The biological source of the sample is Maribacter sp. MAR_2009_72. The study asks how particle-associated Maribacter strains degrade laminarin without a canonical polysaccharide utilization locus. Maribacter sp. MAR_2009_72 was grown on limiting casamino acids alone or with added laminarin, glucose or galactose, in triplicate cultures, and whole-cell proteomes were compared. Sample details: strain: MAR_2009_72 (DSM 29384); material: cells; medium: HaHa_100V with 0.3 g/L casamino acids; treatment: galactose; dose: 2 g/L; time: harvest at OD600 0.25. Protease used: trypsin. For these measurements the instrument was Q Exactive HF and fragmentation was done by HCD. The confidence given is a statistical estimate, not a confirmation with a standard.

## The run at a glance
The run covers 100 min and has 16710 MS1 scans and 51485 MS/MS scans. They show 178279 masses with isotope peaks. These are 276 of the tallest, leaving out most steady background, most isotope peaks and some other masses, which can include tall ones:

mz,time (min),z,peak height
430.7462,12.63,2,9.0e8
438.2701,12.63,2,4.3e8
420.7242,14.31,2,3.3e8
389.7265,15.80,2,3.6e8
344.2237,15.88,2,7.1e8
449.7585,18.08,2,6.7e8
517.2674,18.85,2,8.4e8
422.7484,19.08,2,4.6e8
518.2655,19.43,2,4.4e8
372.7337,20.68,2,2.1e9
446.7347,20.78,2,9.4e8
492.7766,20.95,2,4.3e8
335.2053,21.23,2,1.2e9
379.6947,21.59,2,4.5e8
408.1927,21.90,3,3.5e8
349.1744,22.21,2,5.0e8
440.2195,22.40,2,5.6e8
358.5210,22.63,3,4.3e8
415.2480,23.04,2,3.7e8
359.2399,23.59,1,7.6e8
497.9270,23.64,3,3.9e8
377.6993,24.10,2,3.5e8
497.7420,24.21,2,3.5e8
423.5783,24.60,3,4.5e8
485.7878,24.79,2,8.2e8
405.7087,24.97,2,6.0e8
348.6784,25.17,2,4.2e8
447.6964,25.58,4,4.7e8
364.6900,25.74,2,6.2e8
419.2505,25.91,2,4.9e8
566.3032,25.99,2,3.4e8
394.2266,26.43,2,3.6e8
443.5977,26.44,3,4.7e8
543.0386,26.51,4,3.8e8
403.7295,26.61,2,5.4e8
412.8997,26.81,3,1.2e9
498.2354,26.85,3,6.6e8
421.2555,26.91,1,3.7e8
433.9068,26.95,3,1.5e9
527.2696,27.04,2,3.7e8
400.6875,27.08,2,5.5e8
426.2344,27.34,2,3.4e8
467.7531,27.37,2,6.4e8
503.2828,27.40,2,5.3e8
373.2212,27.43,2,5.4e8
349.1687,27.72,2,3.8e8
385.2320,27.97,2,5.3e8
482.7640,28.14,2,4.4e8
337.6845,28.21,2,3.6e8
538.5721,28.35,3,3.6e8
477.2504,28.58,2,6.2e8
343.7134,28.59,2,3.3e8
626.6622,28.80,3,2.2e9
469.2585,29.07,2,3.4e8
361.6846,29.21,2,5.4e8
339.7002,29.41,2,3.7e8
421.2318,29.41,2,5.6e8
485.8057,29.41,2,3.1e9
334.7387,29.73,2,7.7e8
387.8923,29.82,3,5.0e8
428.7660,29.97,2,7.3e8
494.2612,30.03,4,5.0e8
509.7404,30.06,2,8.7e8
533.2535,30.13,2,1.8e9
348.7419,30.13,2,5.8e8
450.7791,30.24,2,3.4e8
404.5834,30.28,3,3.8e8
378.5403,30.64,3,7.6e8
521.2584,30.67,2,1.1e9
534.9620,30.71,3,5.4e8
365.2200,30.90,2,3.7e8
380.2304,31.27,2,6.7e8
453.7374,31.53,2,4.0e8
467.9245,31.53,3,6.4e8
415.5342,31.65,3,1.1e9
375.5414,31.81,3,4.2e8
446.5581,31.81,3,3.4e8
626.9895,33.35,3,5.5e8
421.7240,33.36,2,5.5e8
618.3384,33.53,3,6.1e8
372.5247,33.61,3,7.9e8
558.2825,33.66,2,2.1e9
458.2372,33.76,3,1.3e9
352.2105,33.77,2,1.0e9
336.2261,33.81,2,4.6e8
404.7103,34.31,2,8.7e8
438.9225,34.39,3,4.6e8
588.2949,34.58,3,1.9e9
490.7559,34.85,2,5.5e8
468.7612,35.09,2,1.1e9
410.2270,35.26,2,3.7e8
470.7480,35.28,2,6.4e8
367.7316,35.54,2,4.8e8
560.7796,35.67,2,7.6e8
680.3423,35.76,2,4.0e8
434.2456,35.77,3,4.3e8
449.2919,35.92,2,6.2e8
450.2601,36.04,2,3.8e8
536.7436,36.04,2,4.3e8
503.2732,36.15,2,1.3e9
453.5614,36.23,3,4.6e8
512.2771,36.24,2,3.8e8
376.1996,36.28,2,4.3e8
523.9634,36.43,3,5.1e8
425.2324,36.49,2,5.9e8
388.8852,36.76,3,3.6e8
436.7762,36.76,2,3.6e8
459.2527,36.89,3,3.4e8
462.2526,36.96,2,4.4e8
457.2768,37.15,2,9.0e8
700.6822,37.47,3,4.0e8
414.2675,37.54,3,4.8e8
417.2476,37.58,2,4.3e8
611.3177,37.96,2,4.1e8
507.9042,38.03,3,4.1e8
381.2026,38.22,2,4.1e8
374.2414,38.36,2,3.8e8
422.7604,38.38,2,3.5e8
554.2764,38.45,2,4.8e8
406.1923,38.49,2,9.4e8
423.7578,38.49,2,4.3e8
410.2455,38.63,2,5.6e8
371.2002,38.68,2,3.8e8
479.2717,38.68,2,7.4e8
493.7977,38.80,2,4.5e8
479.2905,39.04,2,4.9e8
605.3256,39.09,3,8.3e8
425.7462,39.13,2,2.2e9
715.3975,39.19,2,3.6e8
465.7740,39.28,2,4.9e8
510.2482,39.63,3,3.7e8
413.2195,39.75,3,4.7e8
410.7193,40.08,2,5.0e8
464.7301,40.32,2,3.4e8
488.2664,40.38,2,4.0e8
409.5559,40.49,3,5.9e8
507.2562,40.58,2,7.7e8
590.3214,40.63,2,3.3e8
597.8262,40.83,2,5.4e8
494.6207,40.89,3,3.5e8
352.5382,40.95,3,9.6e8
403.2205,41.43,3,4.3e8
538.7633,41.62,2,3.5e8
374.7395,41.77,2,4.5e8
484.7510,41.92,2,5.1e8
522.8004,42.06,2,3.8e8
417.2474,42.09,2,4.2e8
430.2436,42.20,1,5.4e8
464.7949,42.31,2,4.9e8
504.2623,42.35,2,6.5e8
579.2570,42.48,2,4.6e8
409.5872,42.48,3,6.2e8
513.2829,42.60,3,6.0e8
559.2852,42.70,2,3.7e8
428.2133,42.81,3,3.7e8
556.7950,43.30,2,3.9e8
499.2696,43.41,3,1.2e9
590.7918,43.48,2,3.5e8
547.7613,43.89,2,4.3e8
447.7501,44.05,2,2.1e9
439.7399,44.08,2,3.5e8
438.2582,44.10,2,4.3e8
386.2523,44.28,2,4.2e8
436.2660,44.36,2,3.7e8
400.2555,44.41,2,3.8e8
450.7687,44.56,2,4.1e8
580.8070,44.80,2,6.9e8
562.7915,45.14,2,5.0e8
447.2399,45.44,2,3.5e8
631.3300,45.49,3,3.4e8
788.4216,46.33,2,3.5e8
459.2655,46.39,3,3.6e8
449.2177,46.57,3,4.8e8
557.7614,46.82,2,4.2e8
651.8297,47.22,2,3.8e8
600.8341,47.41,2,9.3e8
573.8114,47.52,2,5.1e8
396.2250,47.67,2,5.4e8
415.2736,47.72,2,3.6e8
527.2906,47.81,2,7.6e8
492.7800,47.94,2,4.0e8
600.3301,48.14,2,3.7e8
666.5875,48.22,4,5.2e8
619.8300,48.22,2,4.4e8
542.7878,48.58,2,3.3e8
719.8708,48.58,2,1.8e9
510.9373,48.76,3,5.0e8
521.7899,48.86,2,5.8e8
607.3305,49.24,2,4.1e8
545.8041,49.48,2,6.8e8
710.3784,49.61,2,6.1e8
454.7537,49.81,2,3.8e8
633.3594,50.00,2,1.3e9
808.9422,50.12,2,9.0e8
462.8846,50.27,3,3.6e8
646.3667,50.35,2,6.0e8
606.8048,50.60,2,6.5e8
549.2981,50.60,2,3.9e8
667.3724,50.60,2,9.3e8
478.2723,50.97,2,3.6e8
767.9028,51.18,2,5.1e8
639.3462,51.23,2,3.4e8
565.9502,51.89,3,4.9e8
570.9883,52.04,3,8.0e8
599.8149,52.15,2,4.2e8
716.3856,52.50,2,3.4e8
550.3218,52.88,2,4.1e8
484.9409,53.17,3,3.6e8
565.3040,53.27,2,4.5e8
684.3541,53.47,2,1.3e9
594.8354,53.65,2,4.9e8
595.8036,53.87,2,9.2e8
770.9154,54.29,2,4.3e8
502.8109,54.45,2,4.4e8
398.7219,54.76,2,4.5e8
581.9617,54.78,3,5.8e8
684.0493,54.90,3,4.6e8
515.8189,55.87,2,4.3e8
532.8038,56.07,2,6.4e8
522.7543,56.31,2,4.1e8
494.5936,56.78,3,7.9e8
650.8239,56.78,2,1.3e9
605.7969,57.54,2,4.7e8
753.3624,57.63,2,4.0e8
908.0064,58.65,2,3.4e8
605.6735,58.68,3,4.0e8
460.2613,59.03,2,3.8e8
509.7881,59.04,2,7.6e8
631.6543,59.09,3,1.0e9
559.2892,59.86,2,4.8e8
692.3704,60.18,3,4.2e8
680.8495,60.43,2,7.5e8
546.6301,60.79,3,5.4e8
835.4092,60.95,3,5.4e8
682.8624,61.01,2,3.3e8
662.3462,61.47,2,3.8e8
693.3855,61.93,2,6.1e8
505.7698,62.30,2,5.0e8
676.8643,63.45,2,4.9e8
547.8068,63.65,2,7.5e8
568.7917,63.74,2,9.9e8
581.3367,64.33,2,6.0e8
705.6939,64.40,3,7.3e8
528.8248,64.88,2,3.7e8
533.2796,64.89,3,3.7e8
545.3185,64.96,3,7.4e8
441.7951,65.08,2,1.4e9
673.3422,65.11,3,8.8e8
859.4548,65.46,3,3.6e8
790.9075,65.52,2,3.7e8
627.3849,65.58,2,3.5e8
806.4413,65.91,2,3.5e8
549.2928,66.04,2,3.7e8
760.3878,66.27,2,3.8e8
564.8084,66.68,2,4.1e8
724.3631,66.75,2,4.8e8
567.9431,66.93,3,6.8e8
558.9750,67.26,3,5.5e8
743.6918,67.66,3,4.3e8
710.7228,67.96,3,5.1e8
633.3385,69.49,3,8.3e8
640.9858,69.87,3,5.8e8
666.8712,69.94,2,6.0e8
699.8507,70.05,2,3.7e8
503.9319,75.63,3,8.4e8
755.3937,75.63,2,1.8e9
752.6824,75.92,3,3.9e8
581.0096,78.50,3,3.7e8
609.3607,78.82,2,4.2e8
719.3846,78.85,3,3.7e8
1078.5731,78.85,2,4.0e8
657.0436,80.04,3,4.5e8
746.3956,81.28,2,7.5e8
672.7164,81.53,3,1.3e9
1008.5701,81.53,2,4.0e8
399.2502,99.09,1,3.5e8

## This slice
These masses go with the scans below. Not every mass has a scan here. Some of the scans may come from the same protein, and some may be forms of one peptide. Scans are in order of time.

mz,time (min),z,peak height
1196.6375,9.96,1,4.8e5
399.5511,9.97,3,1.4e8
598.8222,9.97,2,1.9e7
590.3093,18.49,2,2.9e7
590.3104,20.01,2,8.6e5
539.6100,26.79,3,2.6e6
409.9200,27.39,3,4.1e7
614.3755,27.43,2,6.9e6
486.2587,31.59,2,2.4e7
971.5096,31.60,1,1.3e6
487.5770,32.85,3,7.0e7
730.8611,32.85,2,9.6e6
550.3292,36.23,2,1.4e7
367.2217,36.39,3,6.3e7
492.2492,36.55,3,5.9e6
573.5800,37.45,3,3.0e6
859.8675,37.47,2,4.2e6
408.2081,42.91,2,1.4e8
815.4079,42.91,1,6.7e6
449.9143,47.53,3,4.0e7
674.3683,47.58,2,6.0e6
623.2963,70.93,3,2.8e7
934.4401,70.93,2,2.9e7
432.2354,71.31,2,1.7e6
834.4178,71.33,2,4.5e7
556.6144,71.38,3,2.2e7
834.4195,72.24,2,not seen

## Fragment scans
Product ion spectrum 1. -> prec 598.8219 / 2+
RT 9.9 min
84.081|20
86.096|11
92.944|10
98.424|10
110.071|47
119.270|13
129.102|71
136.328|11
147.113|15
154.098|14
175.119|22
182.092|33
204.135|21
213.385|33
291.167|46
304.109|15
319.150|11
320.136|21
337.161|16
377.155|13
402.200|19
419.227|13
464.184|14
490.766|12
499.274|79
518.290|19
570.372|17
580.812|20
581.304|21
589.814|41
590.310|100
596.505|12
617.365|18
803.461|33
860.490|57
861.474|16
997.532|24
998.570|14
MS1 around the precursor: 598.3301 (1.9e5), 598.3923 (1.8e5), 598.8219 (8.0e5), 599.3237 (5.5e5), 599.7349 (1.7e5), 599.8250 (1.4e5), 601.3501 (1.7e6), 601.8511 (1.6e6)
Fragment assignments:
mz,ion
147.113,y1 +K
204.135,y2 +G
291.167,y3 +S
419.227,y4 +Q
518.290,y5 +V
617.365,y6 +V
803.461,y8 +SV
860.490,y9 +G
997.532,y10 +H
499.274,y10 2+
337.161,b3 +QAH
129.102,y1-H2O
402.200,y4-NH3
490.766,y10-NH3 2+
182.092,b2-H2O
319.150,b3-H2O
320.136,b3-NH3
377.155,b4-NH3
464.184,b5-NH3
589.814,parent-H2O 2+
590.310,parent-NH3 2+
84.081,K-NH3 immonium
110.071,H immonium
Call: QAHGSVVVQSGK (99%)

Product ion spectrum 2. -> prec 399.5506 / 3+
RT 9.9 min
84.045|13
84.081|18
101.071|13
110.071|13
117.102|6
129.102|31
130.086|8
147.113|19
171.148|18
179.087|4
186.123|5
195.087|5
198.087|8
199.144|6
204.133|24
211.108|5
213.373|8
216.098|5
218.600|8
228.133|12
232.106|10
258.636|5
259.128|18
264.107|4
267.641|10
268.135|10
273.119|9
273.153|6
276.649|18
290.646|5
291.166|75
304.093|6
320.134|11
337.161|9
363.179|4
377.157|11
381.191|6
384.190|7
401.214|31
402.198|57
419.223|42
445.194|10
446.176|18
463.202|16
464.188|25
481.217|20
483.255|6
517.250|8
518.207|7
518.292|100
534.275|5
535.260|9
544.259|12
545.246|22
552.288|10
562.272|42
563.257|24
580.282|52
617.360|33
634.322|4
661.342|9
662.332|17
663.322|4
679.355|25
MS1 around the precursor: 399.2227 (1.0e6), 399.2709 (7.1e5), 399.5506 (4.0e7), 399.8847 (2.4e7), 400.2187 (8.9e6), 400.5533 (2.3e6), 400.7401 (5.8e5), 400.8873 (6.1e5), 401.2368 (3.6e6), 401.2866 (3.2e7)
The same neutral mass as scan 1, in a different charge state and at about the same time. Shared peaks include that scan's b3, y1, y2, y3, y4, y5 and y6.
Fragment assignments:
mz,ion
147.113,y1 +K
204.133,y2 +G
291.166,y3 +S
419.223,y4 +Q
518.292,y5 +V
617.360,y6 +V
337.161,b3 +QAH
481.217,b5 +GS
580.282,b6 +V
290.646,b6 2+
679.355,b7 +V
129.102,y1-H2O
130.086,y1-NH3
186.123,y2-H2O
273.153,y3-H2O
401.214,y4-H2O
402.198,y4-NH3
320.134,b3-NH3
377.157,b4-NH3
463.202,b5-H2O
464.188,b5-NH3
232.106,b5-H2O 2+
562.272,b6-H2O
563.257,b6-NH3
661.342,b7-H2O
517.250,b11-NH3 2+
101.071,a1
552.288,a6
171.148,internal VV-CO
195.087,internal HG
198.087,internal QS-H2O
199.144,internal VV
216.098,internal QS
228.133,internal VQ
273.119,internal QSG
84.045,Q-NH3 immonium
84.081,K-NH3 immonium
110.071,H immonium
Call: QAHGSVVVQSGK (99%)

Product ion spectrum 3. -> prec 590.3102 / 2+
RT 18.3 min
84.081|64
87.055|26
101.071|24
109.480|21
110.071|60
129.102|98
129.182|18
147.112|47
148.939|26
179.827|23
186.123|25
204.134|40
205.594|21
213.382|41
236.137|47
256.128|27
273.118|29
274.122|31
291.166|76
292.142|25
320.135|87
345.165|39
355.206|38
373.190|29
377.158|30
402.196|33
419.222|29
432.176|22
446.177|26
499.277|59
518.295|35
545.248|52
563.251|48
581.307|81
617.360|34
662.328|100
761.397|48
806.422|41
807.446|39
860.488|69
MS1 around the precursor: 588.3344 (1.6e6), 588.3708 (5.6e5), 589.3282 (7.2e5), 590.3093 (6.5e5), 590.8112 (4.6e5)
Compared with scan 1, this peptide measures about 17.02 Da lighter. Recurring here: that scan's y1, y2, y3, y4, y5, y6, y9 and y10 2+. Moved by the same mass: that scan's b3 to 320.135.
Fragment assignments:
mz,ion
147.112,y1 +K
204.134,y2 +G
291.166,y3 +S
419.222,y4 +Q
518.295,y5 +V
617.360,y6 +V
860.488,y9 +GSV
499.277,y10 2+ +H
320.135,b3 +(pyro)-QAH
377.158,b4 +G
563.251,b6 +SV
662.328,b7 +V
761.397,b8 +V
129.102,y1-H2O
186.123,y2-H2O
402.196,y4-NH3
446.177,b5-H2O
545.248,b6-H2O
292.142,a3
581.307,parent-H2O 2+
273.118,internal QSG
84.081,K-NH3 immonium
101.071,Q immonium
110.071,H immonium
Call: (pyro)-QAHGSVVVQSGK (99%)

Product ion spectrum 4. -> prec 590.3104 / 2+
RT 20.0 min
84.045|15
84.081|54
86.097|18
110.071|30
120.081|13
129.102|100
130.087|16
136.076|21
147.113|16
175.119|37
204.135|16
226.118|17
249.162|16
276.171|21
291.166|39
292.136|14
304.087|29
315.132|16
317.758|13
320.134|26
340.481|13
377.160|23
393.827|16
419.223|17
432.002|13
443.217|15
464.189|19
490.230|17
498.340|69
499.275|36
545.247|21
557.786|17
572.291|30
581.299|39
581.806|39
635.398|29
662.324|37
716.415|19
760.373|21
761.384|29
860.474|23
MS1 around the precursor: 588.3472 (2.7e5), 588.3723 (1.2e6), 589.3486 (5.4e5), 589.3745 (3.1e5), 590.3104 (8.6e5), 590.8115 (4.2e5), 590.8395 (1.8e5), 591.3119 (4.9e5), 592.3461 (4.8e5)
The same precursor as scan 3, but 2 min later. The peaks in common include that scan's b7, b8, y1, y2, y3, y4, y9 and y10 2+.
Fragment assignments:
mz,ion
147.113,y1 +K
204.135,y2 +G
291.166,y3 +S
419.223,y4 +Q
860.474,y9
499.275,y10 2+ +H
320.134,b3 +(pyro)-QAH
377.160,b4 +G
464.189,b5 +S
662.324,b7 +VV
761.384,b8 +V
129.102,y1-H2O
130.087,y1-NH3
545.247,b6-H2O
84.045,a1
292.136,a3
581.299,parent-H2O 2+
581.806,parent-NH3 2+
84.081,K-NH3 immonium
110.071,H immonium
Call: (pyro)-QAHGSVVVQSGK (99%)

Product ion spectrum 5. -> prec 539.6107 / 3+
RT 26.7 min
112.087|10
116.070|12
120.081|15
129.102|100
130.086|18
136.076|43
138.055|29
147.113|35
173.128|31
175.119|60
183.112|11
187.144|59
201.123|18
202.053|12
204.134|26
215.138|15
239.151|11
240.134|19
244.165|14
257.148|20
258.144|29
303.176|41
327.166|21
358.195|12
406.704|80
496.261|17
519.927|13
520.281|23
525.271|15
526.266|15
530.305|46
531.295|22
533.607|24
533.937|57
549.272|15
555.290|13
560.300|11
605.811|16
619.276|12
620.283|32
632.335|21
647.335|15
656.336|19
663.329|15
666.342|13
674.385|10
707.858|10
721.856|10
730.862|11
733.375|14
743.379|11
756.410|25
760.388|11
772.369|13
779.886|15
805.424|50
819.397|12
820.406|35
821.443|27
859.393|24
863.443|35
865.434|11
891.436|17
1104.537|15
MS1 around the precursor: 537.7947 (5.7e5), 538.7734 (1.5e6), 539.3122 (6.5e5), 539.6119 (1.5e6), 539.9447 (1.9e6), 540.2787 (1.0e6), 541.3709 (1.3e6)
Fragment assignments:
mz,ion
175.119,y1 +R
805.424,y7
1104.537,y10 +PSD
666.342,y12 2+ +AR
730.862,y13 2+ +E
257.148,b4 2+
406.704,b7 2+ +PSD
549.272,b10 2+ +GEV
605.811,b11 2+ +L
656.336,b12 2+ +T
721.856,b13 2+ +M
496.261,b4-NH3
647.335,b12-H2O 2+
533.607,parent-H2O 3+
533.937,parent-NH3 3+
112.087,R-NH3 immonium
Call: REARPSDGEVLTMR (99%)

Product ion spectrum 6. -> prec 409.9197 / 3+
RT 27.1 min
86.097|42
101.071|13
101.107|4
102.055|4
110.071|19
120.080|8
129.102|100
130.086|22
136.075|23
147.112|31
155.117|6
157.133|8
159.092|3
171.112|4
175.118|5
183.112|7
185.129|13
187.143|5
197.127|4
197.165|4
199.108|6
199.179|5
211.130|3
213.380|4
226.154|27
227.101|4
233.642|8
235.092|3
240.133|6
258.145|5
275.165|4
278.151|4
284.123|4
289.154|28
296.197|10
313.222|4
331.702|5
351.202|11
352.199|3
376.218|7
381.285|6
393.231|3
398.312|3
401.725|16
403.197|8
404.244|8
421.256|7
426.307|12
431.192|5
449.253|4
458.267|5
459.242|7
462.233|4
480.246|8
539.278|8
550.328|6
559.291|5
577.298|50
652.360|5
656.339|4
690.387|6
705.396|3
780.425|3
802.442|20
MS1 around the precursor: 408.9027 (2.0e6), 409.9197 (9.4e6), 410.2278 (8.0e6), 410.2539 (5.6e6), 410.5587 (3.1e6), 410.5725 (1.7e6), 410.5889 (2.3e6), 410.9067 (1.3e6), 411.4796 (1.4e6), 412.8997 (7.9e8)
Fragment assignments:
mz,ion
147.112,y1 +K
351.202,y3 +GF
480.246,y4 +E
577.298,y5 +P
289.154,y5 2+
705.396,y6 +K
802.442,y7 +P
401.725,y7 2+
458.267,y8 2+ +L
550.328,y10 2+ +AL
313.222,b3 +KAL
426.307,b4 +L
129.102,y1-H2O
130.086,y1-NH3
462.233,y4-H2O
559.291,y5-H2O
183.112,b2-NH3
296.197,b3-NH3
101.107,a1
398.312,a4
404.244,parent-NH3 3+
157.133,internal AL-CO
185.129,internal AL
199.108,internal PE-CO
226.154,internal PK
227.101,internal PE
284.123,internal PEG
431.192,internal PEGF
656.339,internal PKPEGF
86.097,L/I immonium
102.055,E immonium
120.080,F immonium
Call: KALLPKPEGFK (99%)

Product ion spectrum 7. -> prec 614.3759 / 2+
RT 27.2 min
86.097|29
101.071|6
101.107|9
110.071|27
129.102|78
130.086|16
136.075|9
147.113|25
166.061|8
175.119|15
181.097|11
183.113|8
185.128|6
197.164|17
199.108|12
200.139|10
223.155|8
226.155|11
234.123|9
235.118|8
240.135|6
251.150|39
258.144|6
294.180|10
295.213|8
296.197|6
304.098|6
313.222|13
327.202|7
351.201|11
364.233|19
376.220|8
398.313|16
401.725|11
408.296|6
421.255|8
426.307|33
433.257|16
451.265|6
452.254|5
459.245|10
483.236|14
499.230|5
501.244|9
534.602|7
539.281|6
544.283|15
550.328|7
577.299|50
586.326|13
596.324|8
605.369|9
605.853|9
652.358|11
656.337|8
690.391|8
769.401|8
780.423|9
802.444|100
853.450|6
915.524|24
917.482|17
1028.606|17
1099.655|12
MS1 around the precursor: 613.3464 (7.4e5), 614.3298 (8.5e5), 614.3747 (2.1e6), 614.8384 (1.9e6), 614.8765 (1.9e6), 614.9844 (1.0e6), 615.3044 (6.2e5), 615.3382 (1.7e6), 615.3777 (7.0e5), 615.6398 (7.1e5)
Same neutral mass as scan 6, in a different charge state and at about the same time. The peaks in common include scan 6's b3, b4, y1, y3, y5, y7, y7 2+ and y10 2+.
Fragment assignments:
mz,ion
147.113,y1 +K
294.180,y2 +F
351.201,y3 +G
577.299,y5 +PE
802.444,y7 +PK
401.725,y7 2+
915.524,y8 +L
1028.606,y9 +L
1099.655,y10 +A
550.328,y10 2+
200.139,b2 +KA
313.222,b3 +L
426.307,b4 +L
129.102,y1-H2O
130.086,y1-NH3
183.113,b2-NH3
295.213,b3-H2O
296.197,b3-NH3
408.296,b4-H2O
101.107,a1
398.313,a4
605.369,parent-H2O 2+
185.128,internal AL
226.155,internal PK
656.337,internal PKPEGF
86.097,L/I immonium
Call: KALLPKPEGFK (99%)

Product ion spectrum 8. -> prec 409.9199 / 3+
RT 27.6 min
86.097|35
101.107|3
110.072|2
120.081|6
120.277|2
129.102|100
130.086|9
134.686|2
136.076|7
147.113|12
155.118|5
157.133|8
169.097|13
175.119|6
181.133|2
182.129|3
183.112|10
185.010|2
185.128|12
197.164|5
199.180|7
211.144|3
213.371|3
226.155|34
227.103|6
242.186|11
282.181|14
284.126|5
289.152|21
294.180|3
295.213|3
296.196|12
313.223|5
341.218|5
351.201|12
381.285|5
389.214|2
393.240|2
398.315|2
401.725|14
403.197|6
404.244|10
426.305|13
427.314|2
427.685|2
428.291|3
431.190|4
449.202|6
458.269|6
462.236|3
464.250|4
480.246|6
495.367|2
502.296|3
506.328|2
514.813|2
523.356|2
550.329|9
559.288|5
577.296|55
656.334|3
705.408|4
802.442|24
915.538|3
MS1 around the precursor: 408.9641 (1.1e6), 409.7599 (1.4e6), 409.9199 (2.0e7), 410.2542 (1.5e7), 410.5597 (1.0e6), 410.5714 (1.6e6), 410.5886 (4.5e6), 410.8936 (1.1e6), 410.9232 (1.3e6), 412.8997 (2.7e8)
The same precursor as scan 6. Shared peaks include that scan's y3, y4, y5, y5 2+, y7, y7 2+, y8 2+ and y10 2+.
Fragment assignments:
mz,ion
147.113,y1 +K
294.180,y2 +F
351.201,y3 +G
480.246,y4 +E
577.296,y5 +P
289.152,y5 2+
802.442,y7 +PK
401.725,y7 2+
915.538,y8 +L
458.269,y8 2+
514.813,y9 2+ +L
550.329,y10 2+ +A
313.223,b3 +KAL
426.305,b4 +L
523.356,b5 +P
129.102,y1-H2O
130.086,y1-NH3
462.236,y4-H2O
559.288,y5-H2O
182.129,b2-H2O
183.112,b2-NH3
295.213,b3-H2O
296.196,b3-NH3
506.328,b5-NH3
101.107,a1
398.315,a4
495.367,a5
404.244,parent-NH3 3+
157.133,internal AL-CO
185.128,internal AL
211.144,internal LP
226.155,internal PK
227.103,internal PE
284.126,internal PEG
431.190,internal PEGF
656.334,internal PKPEGF
86.097,L/I immonium
120.081,F immonium
Call: KALLPKPEGFK (99%)

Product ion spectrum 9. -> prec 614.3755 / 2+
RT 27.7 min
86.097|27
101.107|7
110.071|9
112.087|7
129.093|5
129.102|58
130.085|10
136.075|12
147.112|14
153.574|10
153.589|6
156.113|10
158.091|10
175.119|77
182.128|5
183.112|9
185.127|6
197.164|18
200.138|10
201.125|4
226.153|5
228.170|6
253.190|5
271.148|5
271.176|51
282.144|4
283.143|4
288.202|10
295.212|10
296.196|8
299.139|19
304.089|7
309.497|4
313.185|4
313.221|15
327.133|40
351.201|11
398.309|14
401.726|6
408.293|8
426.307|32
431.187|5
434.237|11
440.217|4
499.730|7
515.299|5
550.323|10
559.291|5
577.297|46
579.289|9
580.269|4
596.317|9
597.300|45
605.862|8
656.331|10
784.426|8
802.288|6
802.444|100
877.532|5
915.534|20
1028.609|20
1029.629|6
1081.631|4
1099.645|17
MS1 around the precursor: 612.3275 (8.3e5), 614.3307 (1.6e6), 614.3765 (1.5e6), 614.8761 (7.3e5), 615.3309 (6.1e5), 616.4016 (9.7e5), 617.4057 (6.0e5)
Same precursor as scan 7. Shared peaks include scan 7's y3, y5, y7, y7 2+, y8, y9, y10 and y10 2+.
Fragment assignments:
mz,ion
147.112,y1 +K
351.201,y3 +GF
577.297,y5 +PE
802.444,y7 +PK
401.726,y7 2+
915.534,y8 +L
1028.609,y9 +L
1099.645,y10 +A
550.323,y10 2+
200.138,b2 +KA
313.221,b3 +L
426.307,b4 +L
1081.631,b10
129.102,y1-H2O
130.085,y1-NH3
559.291,y5-H2O
784.426,y7-H2O
182.128,b2-H2O
183.112,b2-NH3
295.212,b3-H2O
296.196,b3-NH3
408.293,b4-H2O
101.107,a1
398.309,a4
605.862,parent-NH3 2+
185.127,internal AL
226.153,internal PK
431.187,internal PEGF
86.097,L/I immonium
Call: KALLPKPEGFK (99%)

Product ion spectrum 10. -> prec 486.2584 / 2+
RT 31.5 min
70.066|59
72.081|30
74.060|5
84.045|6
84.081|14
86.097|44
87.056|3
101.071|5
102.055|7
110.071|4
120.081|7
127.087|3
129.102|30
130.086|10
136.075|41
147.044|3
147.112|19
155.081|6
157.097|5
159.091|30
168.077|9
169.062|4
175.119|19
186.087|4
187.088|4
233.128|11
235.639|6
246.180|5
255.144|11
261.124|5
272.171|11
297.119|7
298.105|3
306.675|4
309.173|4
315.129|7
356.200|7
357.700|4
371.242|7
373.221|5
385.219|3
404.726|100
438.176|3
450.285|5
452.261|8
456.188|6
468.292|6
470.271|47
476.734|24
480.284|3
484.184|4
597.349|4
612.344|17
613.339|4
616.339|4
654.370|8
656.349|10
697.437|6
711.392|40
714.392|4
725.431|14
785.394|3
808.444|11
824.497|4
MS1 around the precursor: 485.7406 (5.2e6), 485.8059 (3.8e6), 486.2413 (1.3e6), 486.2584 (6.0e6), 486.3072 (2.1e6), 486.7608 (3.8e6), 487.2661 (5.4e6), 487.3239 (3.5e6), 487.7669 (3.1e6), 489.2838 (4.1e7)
Fragment assignments:
mz,ion
175.119,y1 +R
450.285,y3 +FK
597.349,y4 +F
654.370,y5 +G
711.392,y6 +G
356.200,y6 2+
808.444,y7 +P
404.726,y7 2+
261.124,b2 +YP
233.128,a2
70.066,P immonium
84.081,K-NH3 immonium
120.081,F immonium
136.075,Y immonium
Call: YPGGFFKR (99%)
Likely co-fragmented peptide: QGEWPTPR/2 at m/z 485.74, with b2 186.087, y2 272.171, b3 315.129, y3 373.221, y4 470.271, y5 656.349, y6 785.394

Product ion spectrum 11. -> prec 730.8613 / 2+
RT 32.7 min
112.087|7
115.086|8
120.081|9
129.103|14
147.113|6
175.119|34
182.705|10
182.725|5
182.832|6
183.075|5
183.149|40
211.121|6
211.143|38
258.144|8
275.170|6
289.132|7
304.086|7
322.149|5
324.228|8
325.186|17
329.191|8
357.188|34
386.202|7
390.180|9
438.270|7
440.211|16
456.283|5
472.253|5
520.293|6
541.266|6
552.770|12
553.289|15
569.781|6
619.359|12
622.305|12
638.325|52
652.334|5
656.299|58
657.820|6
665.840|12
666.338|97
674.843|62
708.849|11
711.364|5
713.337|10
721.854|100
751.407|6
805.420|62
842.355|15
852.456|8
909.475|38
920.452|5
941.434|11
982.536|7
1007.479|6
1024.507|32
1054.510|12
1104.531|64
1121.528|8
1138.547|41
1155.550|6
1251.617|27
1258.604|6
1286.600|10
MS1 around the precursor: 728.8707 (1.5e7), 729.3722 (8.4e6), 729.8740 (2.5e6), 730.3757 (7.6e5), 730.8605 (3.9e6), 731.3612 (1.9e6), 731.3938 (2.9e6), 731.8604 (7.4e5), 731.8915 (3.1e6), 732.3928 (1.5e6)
Relative to scan 5, the neutral mass is about 156.10 Da lighter. Shared peaks include that scan's y1, y7, y10 and y12 2+.
Fragment assignments:
mz,ion
175.119,y1 +R
520.293,y4 +LTM
619.359,y5 +V
805.420,y7 +GE
920.452,y8 +D
1007.479,y9 +S
1104.531,y10 +P
552.770,y10 2+
666.338,y12 2+ +AR
357.188,b3 +EAR
541.266,b5 +PS
656.299,b6 +D
842.355,b8 +GE
941.434,b9 +V
1054.510,b10 +L
1155.550,b11 +T
1286.600,b12 +M
289.132,y2-NH3
390.180,y3-NH3
622.305,y11-NH3 2+
657.820,y12-NH3 2+
183.075,b2-H2O
1138.547,b11-NH3
569.781,b11-NH3 2+
329.191,a3
1258.604,a12
721.854,parent-H2O 2+
112.087,R-NH3 immonium
Call: EARPSDGEVLTMR (99%)

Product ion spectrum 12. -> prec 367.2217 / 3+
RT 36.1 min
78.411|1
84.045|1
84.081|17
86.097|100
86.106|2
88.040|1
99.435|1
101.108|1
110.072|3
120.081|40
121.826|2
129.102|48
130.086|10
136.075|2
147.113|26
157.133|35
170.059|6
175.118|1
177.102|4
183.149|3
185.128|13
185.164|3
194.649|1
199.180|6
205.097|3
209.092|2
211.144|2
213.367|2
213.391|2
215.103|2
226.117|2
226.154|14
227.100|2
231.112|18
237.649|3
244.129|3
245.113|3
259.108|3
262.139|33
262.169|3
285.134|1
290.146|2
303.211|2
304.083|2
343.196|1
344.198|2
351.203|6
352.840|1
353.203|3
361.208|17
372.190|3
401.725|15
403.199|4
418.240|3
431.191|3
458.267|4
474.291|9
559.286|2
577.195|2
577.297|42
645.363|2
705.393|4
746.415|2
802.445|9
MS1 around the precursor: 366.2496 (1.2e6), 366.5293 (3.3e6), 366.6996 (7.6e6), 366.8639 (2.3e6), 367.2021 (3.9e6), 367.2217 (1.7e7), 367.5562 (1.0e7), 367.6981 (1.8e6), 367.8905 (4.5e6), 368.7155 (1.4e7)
Against scan 9, the neutral mass is about 128.09 Da lighter. The peaks in common include scan 9's y1, y3, y5, y7 and y7 2+. Shifted by that mass: that scan's b3 to 185.128 (b2 here).
Fragment assignments:
mz,ion
147.113,y1 +K
351.203,y3 +GF
577.297,y5 +PE
705.393,y6 +K
353.203,y6 2+
802.445,y7 +P
401.725,y7 2+
458.267,y8 2+ +L
185.128,b2 +AL
129.102,y1-H2O
130.086,y1-NH3
559.286,y5-H2O
344.198,y6-H2O 2+
157.133,a2
177.102,internal GF-CO
183.149,internal LP-CO
205.097,internal GF
211.144,internal LP
226.154,internal PK
431.191,internal PEGF
84.045,E-H2O immonium
84.081,K-NH3 immonium
86.097,L/I immonium
101.108,K immonium
120.081,F immonium
Call: ALLPKPEGFK (99%)

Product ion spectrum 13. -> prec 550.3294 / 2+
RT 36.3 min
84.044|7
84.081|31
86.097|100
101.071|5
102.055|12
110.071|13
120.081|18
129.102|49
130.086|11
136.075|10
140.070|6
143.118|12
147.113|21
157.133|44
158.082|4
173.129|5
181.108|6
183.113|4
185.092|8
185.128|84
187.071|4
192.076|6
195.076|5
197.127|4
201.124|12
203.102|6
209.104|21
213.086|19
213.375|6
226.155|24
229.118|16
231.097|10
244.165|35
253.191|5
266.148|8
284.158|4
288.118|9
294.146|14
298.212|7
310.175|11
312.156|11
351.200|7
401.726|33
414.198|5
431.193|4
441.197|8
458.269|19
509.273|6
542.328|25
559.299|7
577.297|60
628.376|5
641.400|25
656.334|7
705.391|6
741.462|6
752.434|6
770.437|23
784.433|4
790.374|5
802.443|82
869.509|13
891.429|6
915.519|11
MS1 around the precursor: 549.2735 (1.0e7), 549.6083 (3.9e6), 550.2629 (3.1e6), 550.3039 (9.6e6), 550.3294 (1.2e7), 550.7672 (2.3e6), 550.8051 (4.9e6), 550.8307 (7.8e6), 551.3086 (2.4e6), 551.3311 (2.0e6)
Same neutral mass as scan 12, at another charge and at about the same time. The peaks in common include that scan's b2, y1, y3, y5, y6, y7, y7 2+ and y8 2+.
Fragment assignments:
mz,ion
147.113,y1 +K
351.200,y3 +GF
577.297,y5 +PE
705.391,y6 +K
802.443,y7 +P
401.726,y7 2+
458.269,y8 2+ +L
185.128,b2 +AL
298.212,b3 +L
129.102,y1-H2O
130.086,y1-NH3
784.433,y7-H2O
157.133,a2
187.071,internal EG
226.155,internal PK
431.193,internal PEGF
509.273,internal PKPEG
656.334,internal PKPEGF
84.044,E-H2O immonium
84.081,K-NH3 immonium
86.097,L/I immonium
102.055,E immonium
120.081,F immonium
Call: ALLPKPEGFK (99%)
Likely co-fragmented peptide: ETVEVANLPK/2 at m/z 550.30, with b2 231.097, y2 244.165, y5 542.328, y6 641.400, y7 770.437, y8 869.509

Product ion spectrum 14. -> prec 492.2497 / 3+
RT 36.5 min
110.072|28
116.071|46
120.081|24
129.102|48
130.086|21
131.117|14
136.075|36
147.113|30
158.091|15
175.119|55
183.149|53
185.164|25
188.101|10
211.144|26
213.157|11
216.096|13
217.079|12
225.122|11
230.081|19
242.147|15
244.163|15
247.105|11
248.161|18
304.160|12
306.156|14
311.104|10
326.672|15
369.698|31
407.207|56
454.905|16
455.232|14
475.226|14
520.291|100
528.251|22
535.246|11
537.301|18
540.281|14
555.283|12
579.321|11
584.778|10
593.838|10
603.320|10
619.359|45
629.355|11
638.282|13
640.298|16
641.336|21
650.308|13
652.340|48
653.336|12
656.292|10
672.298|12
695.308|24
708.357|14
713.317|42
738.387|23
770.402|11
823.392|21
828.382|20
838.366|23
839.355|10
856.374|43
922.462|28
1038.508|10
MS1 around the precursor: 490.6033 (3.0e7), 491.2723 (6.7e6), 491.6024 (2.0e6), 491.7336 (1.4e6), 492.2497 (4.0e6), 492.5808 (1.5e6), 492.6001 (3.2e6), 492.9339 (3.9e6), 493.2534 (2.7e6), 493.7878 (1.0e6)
Relative to scan 11, the neutral mass is about 14.02 Da heavier. Recurring here: that scan's b6, y1, y4 and y5. Moved by the same mass: scan 11's b8 to 856.374.
Fragment assignments:
mz,ion
175.119,y1 +R
306.156,y2 +M
407.207,y3 +T
520.291,y4 +L
619.359,y5 +V
656.292,b6
713.317,b7 +G
856.374,b8 +E(me)
158.091,y1-NH3
638.282,b6-H2O
695.308,b7-H2O
838.366,b8-H2O
839.355,b8-NH3
828.382,a8
Call: EARPSDGE(me)VLTMR (90%)

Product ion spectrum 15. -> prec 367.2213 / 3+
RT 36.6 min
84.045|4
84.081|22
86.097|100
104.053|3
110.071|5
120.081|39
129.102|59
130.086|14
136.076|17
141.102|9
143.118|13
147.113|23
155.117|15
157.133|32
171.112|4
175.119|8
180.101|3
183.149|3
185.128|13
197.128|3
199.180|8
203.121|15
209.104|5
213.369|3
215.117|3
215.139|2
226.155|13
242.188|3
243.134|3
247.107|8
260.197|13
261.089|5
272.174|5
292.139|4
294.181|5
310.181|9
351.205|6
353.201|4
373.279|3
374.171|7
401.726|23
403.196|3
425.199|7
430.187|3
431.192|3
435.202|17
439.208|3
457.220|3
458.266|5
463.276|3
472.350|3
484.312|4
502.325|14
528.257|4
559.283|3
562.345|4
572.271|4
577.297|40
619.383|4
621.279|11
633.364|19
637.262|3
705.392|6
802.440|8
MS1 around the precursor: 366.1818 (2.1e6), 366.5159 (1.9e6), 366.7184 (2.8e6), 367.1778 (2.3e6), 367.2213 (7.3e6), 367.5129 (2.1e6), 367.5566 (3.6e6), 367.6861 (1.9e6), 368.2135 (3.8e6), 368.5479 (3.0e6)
Same precursor as scan 12. Shared peaks include scan 12's y1, y3, y5, y6, y6 2+, y7, y7 2+ and y8 2+.
Fragment assignments:
mz,ion
147.113,y1 +K
294.181,y2 +F
351.205,y3 +G
577.297,y5 +PE
705.392,y6 +K
353.201,y6 2+
802.440,y7 +P
401.726,y7 2+
458.266,y8 2+ +L
185.128,b2 +AL
129.102,y1-H2O
130.086,y1-NH3
559.283,y5-H2O
157.133,a2
226.155,internal PK
431.192,internal PEGF
84.045,E-H2O immonium
84.081,K-NH3 immonium
86.097,L/I immonium
120.081,F immonium
Call: ALLPKPEGFK (99%)

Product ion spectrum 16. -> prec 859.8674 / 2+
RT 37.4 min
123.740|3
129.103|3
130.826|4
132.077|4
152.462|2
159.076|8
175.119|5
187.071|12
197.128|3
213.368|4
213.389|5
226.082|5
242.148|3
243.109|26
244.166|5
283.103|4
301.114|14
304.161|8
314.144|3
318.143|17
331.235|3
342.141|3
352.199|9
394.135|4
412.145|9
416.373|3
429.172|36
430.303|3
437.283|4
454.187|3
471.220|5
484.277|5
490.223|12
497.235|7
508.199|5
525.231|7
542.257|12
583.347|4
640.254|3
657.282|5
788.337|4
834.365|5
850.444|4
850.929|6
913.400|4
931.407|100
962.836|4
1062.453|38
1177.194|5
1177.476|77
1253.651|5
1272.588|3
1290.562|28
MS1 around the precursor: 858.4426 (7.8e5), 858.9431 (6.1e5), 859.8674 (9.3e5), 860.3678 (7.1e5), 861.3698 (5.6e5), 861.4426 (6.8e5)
Fragment assignments:
mz,ion
175.119,y1 +R
304.161,y2 +E
490.223,y4 +GE
834.365,y7 +SQE
931.407,y8 +P
1062.453,y9 +M
1177.476,y10 +D
1290.562,y11 +I
187.071,b2 +DA
301.114,b3 +N
429.172,b4 +Q
542.257,b5 +I
657.282,b6 +D
913.400,y8-H2O
283.103,b3-H2O
412.145,b4-NH3
525.231,b5-NH3
640.254,b6-NH3
159.076,a2
242.148,internal QI
243.109,internal NQ
314.144,internal ANQ
471.220,internal NQID
Call: DANQIDMPSQEGEER (99%)

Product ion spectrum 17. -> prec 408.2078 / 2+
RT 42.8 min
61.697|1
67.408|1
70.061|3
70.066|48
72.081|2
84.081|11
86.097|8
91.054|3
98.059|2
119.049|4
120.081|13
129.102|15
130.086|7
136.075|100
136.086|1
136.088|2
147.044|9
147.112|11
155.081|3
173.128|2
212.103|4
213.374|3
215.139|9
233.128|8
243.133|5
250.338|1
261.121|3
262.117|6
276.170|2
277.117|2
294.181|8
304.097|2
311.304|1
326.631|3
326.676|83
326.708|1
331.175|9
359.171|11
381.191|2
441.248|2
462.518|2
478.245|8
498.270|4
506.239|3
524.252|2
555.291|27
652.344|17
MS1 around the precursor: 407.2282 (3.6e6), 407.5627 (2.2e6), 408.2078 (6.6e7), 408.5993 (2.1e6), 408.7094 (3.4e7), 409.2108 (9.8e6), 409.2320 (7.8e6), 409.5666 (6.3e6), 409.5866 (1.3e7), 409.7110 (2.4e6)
Relative to scan 10, this peptide measures about 156.10 Da lighter. The peaks in common include scan 10's b2. Shifted by that mass: scan 10's y3 to 294.181 (y2 here), y4 to 441.248 (y3 here), y5 to 498.270 (y4 here), y6 to 555.291 (y5 here), y7 to 652.344 (y6 here).
Fragment assignments:
mz,ion
147.112,y1 +K
294.181,y2 +F
441.248,y3 +F
498.270,y4 +G
555.291,y5 +G
652.344,y6 +P
326.676,y6 2+
261.121,b2 +YP
129.102,y1-H2O
130.086,y1-NH3
276.170,y2-H2O
233.128,a2
155.081,internal PG
212.103,internal PGG
262.117,internal GGF
359.171,internal PGGF
506.239,internal PGGFF
70.066,P immonium
84.081,K-NH3 immonium
120.081,F immonium
136.075,Y immonium
Call: YPGGFFK (99%)

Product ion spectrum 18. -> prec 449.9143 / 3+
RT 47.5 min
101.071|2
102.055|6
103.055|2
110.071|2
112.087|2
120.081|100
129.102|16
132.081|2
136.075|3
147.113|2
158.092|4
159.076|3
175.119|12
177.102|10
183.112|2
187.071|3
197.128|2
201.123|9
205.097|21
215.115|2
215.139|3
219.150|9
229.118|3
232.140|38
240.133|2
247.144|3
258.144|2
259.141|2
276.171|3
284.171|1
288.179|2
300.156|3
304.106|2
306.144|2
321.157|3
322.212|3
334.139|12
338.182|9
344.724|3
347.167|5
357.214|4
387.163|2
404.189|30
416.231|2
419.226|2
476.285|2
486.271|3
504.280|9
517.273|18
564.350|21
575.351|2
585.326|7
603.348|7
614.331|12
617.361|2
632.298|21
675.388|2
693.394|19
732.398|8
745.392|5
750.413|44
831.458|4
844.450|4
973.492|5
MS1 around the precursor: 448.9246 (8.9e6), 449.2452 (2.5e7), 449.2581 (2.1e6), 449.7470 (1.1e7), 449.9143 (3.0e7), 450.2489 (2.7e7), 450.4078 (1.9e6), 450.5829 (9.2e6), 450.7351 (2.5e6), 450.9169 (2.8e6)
Fragment assignments:
mz,ion
175.119,y1 +R
232.140,y2 +G
347.167,y3 +D
404.189,y4 +G
517.273,y5 +L
259.141,y5 2+
632.298,y6 +D
844.450,y8 +VI
973.492,y9 +E
247.144,b2 +VF
504.280,b4 +KE
603.348,b5 +V
831.458,b7 +ID
416.231,b7 2+
158.092,y1-NH3
215.115,y2-NH3
387.163,y4-NH3
486.271,b4-H2O
219.150,a2
476.285,a4
575.351,a5
201.123,internal EV-CO
229.118,internal EV
240.133,internal KE-H2O
258.144,internal KE
276.171,internal FK
357.214,internal KEV
102.055,E immonium
112.087,R-NH3 immonium
120.081,F immonium
Call: VFKEVIDLGDGR (99%)

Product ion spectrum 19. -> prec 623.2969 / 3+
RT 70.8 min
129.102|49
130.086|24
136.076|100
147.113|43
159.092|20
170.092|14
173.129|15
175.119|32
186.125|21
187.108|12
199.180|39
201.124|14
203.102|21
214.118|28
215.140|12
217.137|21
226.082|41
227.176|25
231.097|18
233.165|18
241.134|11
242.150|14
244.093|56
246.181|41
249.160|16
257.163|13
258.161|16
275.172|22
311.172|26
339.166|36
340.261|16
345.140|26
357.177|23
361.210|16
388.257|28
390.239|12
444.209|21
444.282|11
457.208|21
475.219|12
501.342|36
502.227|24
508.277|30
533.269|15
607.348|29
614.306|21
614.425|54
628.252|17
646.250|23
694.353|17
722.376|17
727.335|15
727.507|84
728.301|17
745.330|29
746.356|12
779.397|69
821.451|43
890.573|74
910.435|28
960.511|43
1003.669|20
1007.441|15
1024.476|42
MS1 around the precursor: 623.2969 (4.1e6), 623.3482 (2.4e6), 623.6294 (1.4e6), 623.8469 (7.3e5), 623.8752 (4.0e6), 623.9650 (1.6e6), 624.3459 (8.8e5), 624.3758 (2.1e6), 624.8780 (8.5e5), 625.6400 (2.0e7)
Fragment assignments:
mz,ion
147.113,y1 +K
246.181,y2 +V
361.210,y3 +D
508.277,y4 +F
607.348,y5 +V
722.376,y6 +D
779.397,y7 +G
910.435,y8 +M
1024.476,y9 +N
231.097,b2 +TE
345.140,b3 +N
444.209,b4 +V
745.330,b7 +SDV
129.102,y1-H2O
130.086,y1-NH3
1007.441,y9-NH3
628.252,b6-H2O
727.335,b7-H2O
728.301,b7-NH3
203.102,a2
Call: TENVSDVVNMGDVFDVK (99%)

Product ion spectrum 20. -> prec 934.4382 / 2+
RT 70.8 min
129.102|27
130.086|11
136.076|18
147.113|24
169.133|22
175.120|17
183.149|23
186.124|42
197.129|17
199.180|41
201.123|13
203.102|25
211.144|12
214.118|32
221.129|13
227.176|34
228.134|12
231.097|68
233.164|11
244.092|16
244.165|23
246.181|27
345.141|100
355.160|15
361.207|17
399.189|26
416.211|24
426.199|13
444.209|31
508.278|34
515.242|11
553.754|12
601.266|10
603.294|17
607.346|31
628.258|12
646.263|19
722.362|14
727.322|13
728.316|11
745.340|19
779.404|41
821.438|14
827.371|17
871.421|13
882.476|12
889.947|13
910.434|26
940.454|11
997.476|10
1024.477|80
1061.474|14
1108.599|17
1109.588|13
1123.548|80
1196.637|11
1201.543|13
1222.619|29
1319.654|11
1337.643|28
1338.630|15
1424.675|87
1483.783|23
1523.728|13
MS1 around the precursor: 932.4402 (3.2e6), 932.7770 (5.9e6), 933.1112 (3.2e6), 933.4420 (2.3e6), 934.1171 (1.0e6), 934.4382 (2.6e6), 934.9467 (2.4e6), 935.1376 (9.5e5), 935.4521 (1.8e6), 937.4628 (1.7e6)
Same neutral mass as scan 19, at another charge and at about the same time. Recurring here: scan 19's y1, y2, y3, y4, y5, y7, y8 and y9.
Fragment assignments:
mz,ion
147.113,y1 +K
246.181,y2 +V
361.207,y3 +D
508.278,y4 +F
607.346,y5 +V
779.404,y7 +GD
910.434,y8 +M
1024.477,y9 +N
1123.548,y10 +V
1222.619,y11 +V
1337.643,y12 +D
1424.675,y13 +S
1523.728,y14 +V
231.097,b2 +TE
345.141,b3 +N
444.209,b4 +V
646.263,b6 +SD
745.340,b7 +V
129.102,y1-H2O
130.086,y1-NH3
603.294,y11-NH3 2+
426.199,b4-H2O
628.258,b6-H2O
727.322,b7-H2O
728.316,b7-NH3
827.371,b8-NH3
203.102,a2
416.211,a4
186.124,internal NV-CO
214.118,internal NV
244.092,internal EN
Call: TENVSDVVNMGDVFDVK (99%)

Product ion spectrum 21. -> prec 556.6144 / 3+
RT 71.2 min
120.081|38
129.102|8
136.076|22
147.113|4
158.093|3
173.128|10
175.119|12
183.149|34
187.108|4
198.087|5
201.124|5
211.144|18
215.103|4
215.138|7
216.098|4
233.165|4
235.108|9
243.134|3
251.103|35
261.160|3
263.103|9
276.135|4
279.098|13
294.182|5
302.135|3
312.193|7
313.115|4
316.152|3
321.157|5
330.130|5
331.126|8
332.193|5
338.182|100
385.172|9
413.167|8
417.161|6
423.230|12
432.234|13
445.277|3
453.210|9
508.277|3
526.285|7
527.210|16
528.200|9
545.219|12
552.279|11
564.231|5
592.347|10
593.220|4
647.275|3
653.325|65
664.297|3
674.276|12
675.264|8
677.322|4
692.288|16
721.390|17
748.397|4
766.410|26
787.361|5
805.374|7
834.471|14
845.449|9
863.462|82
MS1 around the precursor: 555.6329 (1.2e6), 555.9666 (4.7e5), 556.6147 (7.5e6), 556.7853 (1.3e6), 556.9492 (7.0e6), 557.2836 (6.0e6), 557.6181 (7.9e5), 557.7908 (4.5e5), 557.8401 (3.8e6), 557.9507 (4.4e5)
Fragment assignments:
mz,ion
175.119,y1 +R
338.182,y2 +Y
453.210,y3 +D
552.279,y4 +V
653.325,y5 +T
766.410,y6 +L
863.462,y7 +P
432.234,y7 2+
216.098,b2 +QS
331.126,b3 +D
545.219,b5 +VD
692.288,b6 +F
805.374,b7 +L
158.093,y1-NH3
321.157,y2-NH3
748.397,y6-H2O
845.449,y7-H2O
423.230,y7-H2O 2+
198.087,b2-H2O
313.115,b3-H2O
413.167,b4-NH3
527.210,b5-H2O
528.200,b5-NH3
674.276,b6-H2O
675.264,b6-NH3
787.361,b7-H2O
664.297,a6
173.128,internal TV-CO
183.149,internal LP-CO
187.108,internal DV-CO
201.124,internal TV
211.144,internal LP
215.103,internal DV
215.138,internal LT
233.165,internal FL-CO
235.108,internal DF-CO
251.103,internal DY-CO
261.160,internal FL
263.103,internal DF
279.098,internal DY
294.182,internal PLT-H2O
302.135,internal SDV
312.193,internal PLT
316.152,internal TVD
330.130,internal DVD
417.161,internal SDVD
526.285,internal PLTVD
120.081,F immonium
136.076,Y immonium
Call: QSDVDFLPLTVDYR (99%)

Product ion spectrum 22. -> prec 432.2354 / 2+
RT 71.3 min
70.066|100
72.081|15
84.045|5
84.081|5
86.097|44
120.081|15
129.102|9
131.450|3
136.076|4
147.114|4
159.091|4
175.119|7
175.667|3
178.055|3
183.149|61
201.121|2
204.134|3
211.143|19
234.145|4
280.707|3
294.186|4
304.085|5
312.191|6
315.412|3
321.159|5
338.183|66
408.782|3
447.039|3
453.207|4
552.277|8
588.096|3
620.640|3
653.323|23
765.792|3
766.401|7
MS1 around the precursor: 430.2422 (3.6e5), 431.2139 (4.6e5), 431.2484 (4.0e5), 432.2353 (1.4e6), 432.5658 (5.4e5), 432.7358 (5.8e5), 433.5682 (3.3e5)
Relative to scan 21, this peptide measures about 804.37 Da lighter. Recurring here: scan 21's y1, y2, y3, y4, y5 and y6.
Fragment assignments:
mz,ion
175.119,y1 +R
338.183,y2 +Y
453.207,y3 +D
552.277,y4 +V
653.323,y5 +T
766.401,y6 +L
211.143,b2 +PL
312.191,b3 +T
321.159,y2-NH3
294.186,b3-H2O
183.149,a2
201.121,internal TV
70.066,P immonium
72.081,V immonium
86.097,L/I immonium
136.076,Y immonium
Call: PLTVDYR (99%)

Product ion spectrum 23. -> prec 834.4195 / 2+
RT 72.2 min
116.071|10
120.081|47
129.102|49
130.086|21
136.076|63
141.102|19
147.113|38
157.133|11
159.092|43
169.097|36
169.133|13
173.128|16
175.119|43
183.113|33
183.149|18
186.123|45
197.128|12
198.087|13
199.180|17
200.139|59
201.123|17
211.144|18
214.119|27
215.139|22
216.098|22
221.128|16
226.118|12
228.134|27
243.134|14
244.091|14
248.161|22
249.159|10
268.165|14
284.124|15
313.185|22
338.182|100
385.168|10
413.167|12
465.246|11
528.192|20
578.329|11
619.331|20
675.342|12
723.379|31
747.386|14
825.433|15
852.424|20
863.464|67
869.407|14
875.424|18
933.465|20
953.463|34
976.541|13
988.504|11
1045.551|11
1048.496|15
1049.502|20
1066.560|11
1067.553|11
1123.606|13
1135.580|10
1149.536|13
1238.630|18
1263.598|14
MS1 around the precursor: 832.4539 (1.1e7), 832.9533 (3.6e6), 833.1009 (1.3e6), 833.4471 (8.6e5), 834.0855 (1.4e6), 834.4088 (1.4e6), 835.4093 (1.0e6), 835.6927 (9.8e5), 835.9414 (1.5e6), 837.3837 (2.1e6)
Same neutral mass as scan 21, in a different charge state. Recurring here: that scan's b2, y1, y2 and y7.
Fragment assignments:
mz,ion
175.119,y1 +R
338.182,y2 +Y
863.464,y7
976.541,y8 +L
1123.606,y9 +F
1238.630,y10 +D
216.098,b2 +QS
198.087,b2-H2O
413.167,b4-NH3
528.192,b5-NH3
120.081,F immonium
136.076,Y immonium
Call: QSDVDFLPLTVDYR (99%)

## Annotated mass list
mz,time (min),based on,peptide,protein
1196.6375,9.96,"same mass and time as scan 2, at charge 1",QAHGSVVVQSGK,pnp
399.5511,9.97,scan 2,QAHGSVVVQSGK,pnp
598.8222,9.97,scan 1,QAHGSVVVQSGK,pnp
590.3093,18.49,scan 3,(pyro)-QAHGSVVVQSGK,pnp
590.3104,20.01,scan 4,(pyro)-QAHGSVVVQSGK,pnp
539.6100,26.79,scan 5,REARPSDGEVLTMR,pnp
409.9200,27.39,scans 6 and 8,KALLPKPEGFK,a variant or close relative of pnp
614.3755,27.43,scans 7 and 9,KALLPKPEGFK,a variant or close relative of pnp
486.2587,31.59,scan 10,YPGGFFKR,pnp
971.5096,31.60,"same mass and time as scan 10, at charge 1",YPGGFFKR,pnp
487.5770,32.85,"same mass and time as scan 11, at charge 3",EARPSDGEVLTMR,pnp
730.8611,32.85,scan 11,EARPSDGEVLTMR,pnp
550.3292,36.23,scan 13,ALLPKPEGFK,a variant or close relative of pnp
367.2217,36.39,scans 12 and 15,ALLPKPEGFK,a variant or close relative of pnp
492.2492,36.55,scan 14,EARPSDGE(me)VLTMR,pnp
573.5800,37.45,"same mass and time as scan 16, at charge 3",DANQIDMPSQEGEER,a variant or close relative of pnp
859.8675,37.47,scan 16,DANQIDMPSQEGEER,a variant or close relative of pnp
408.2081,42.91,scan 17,YPGGFFK,pnp
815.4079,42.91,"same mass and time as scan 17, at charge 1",YPGGFFK,pnp
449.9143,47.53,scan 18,VFKEVIDLGDGR,pnp
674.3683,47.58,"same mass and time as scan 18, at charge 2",VFKEVIDLGDGR,pnp
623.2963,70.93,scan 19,TENVSDVVNMGDVFDVK,a variant or close relative of pnp
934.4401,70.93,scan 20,TENVSDVVNMGDVFDVK,a variant or close relative of pnp
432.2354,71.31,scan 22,PLTVDYR,pnp
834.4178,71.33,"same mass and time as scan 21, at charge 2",QSDVDFLPLTVDYR,pnp
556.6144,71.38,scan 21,QSDVDFLPLTVDYR,pnp
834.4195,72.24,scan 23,QSDVDFLPLTVDYR,pnp

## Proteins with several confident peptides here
- Scans 1, 2, 3, 4, 5, 6, 7, 8, 9, 10, 11, 12, 13, 14, 15, 16, 17, 18, 19, 20, 21, 22 and 23: 12 peptides of Polyribonucleotide nucleotidyltransferase (pnp, A0A1H4JFC2, Maribacter dokdonensis) or of its close relatives.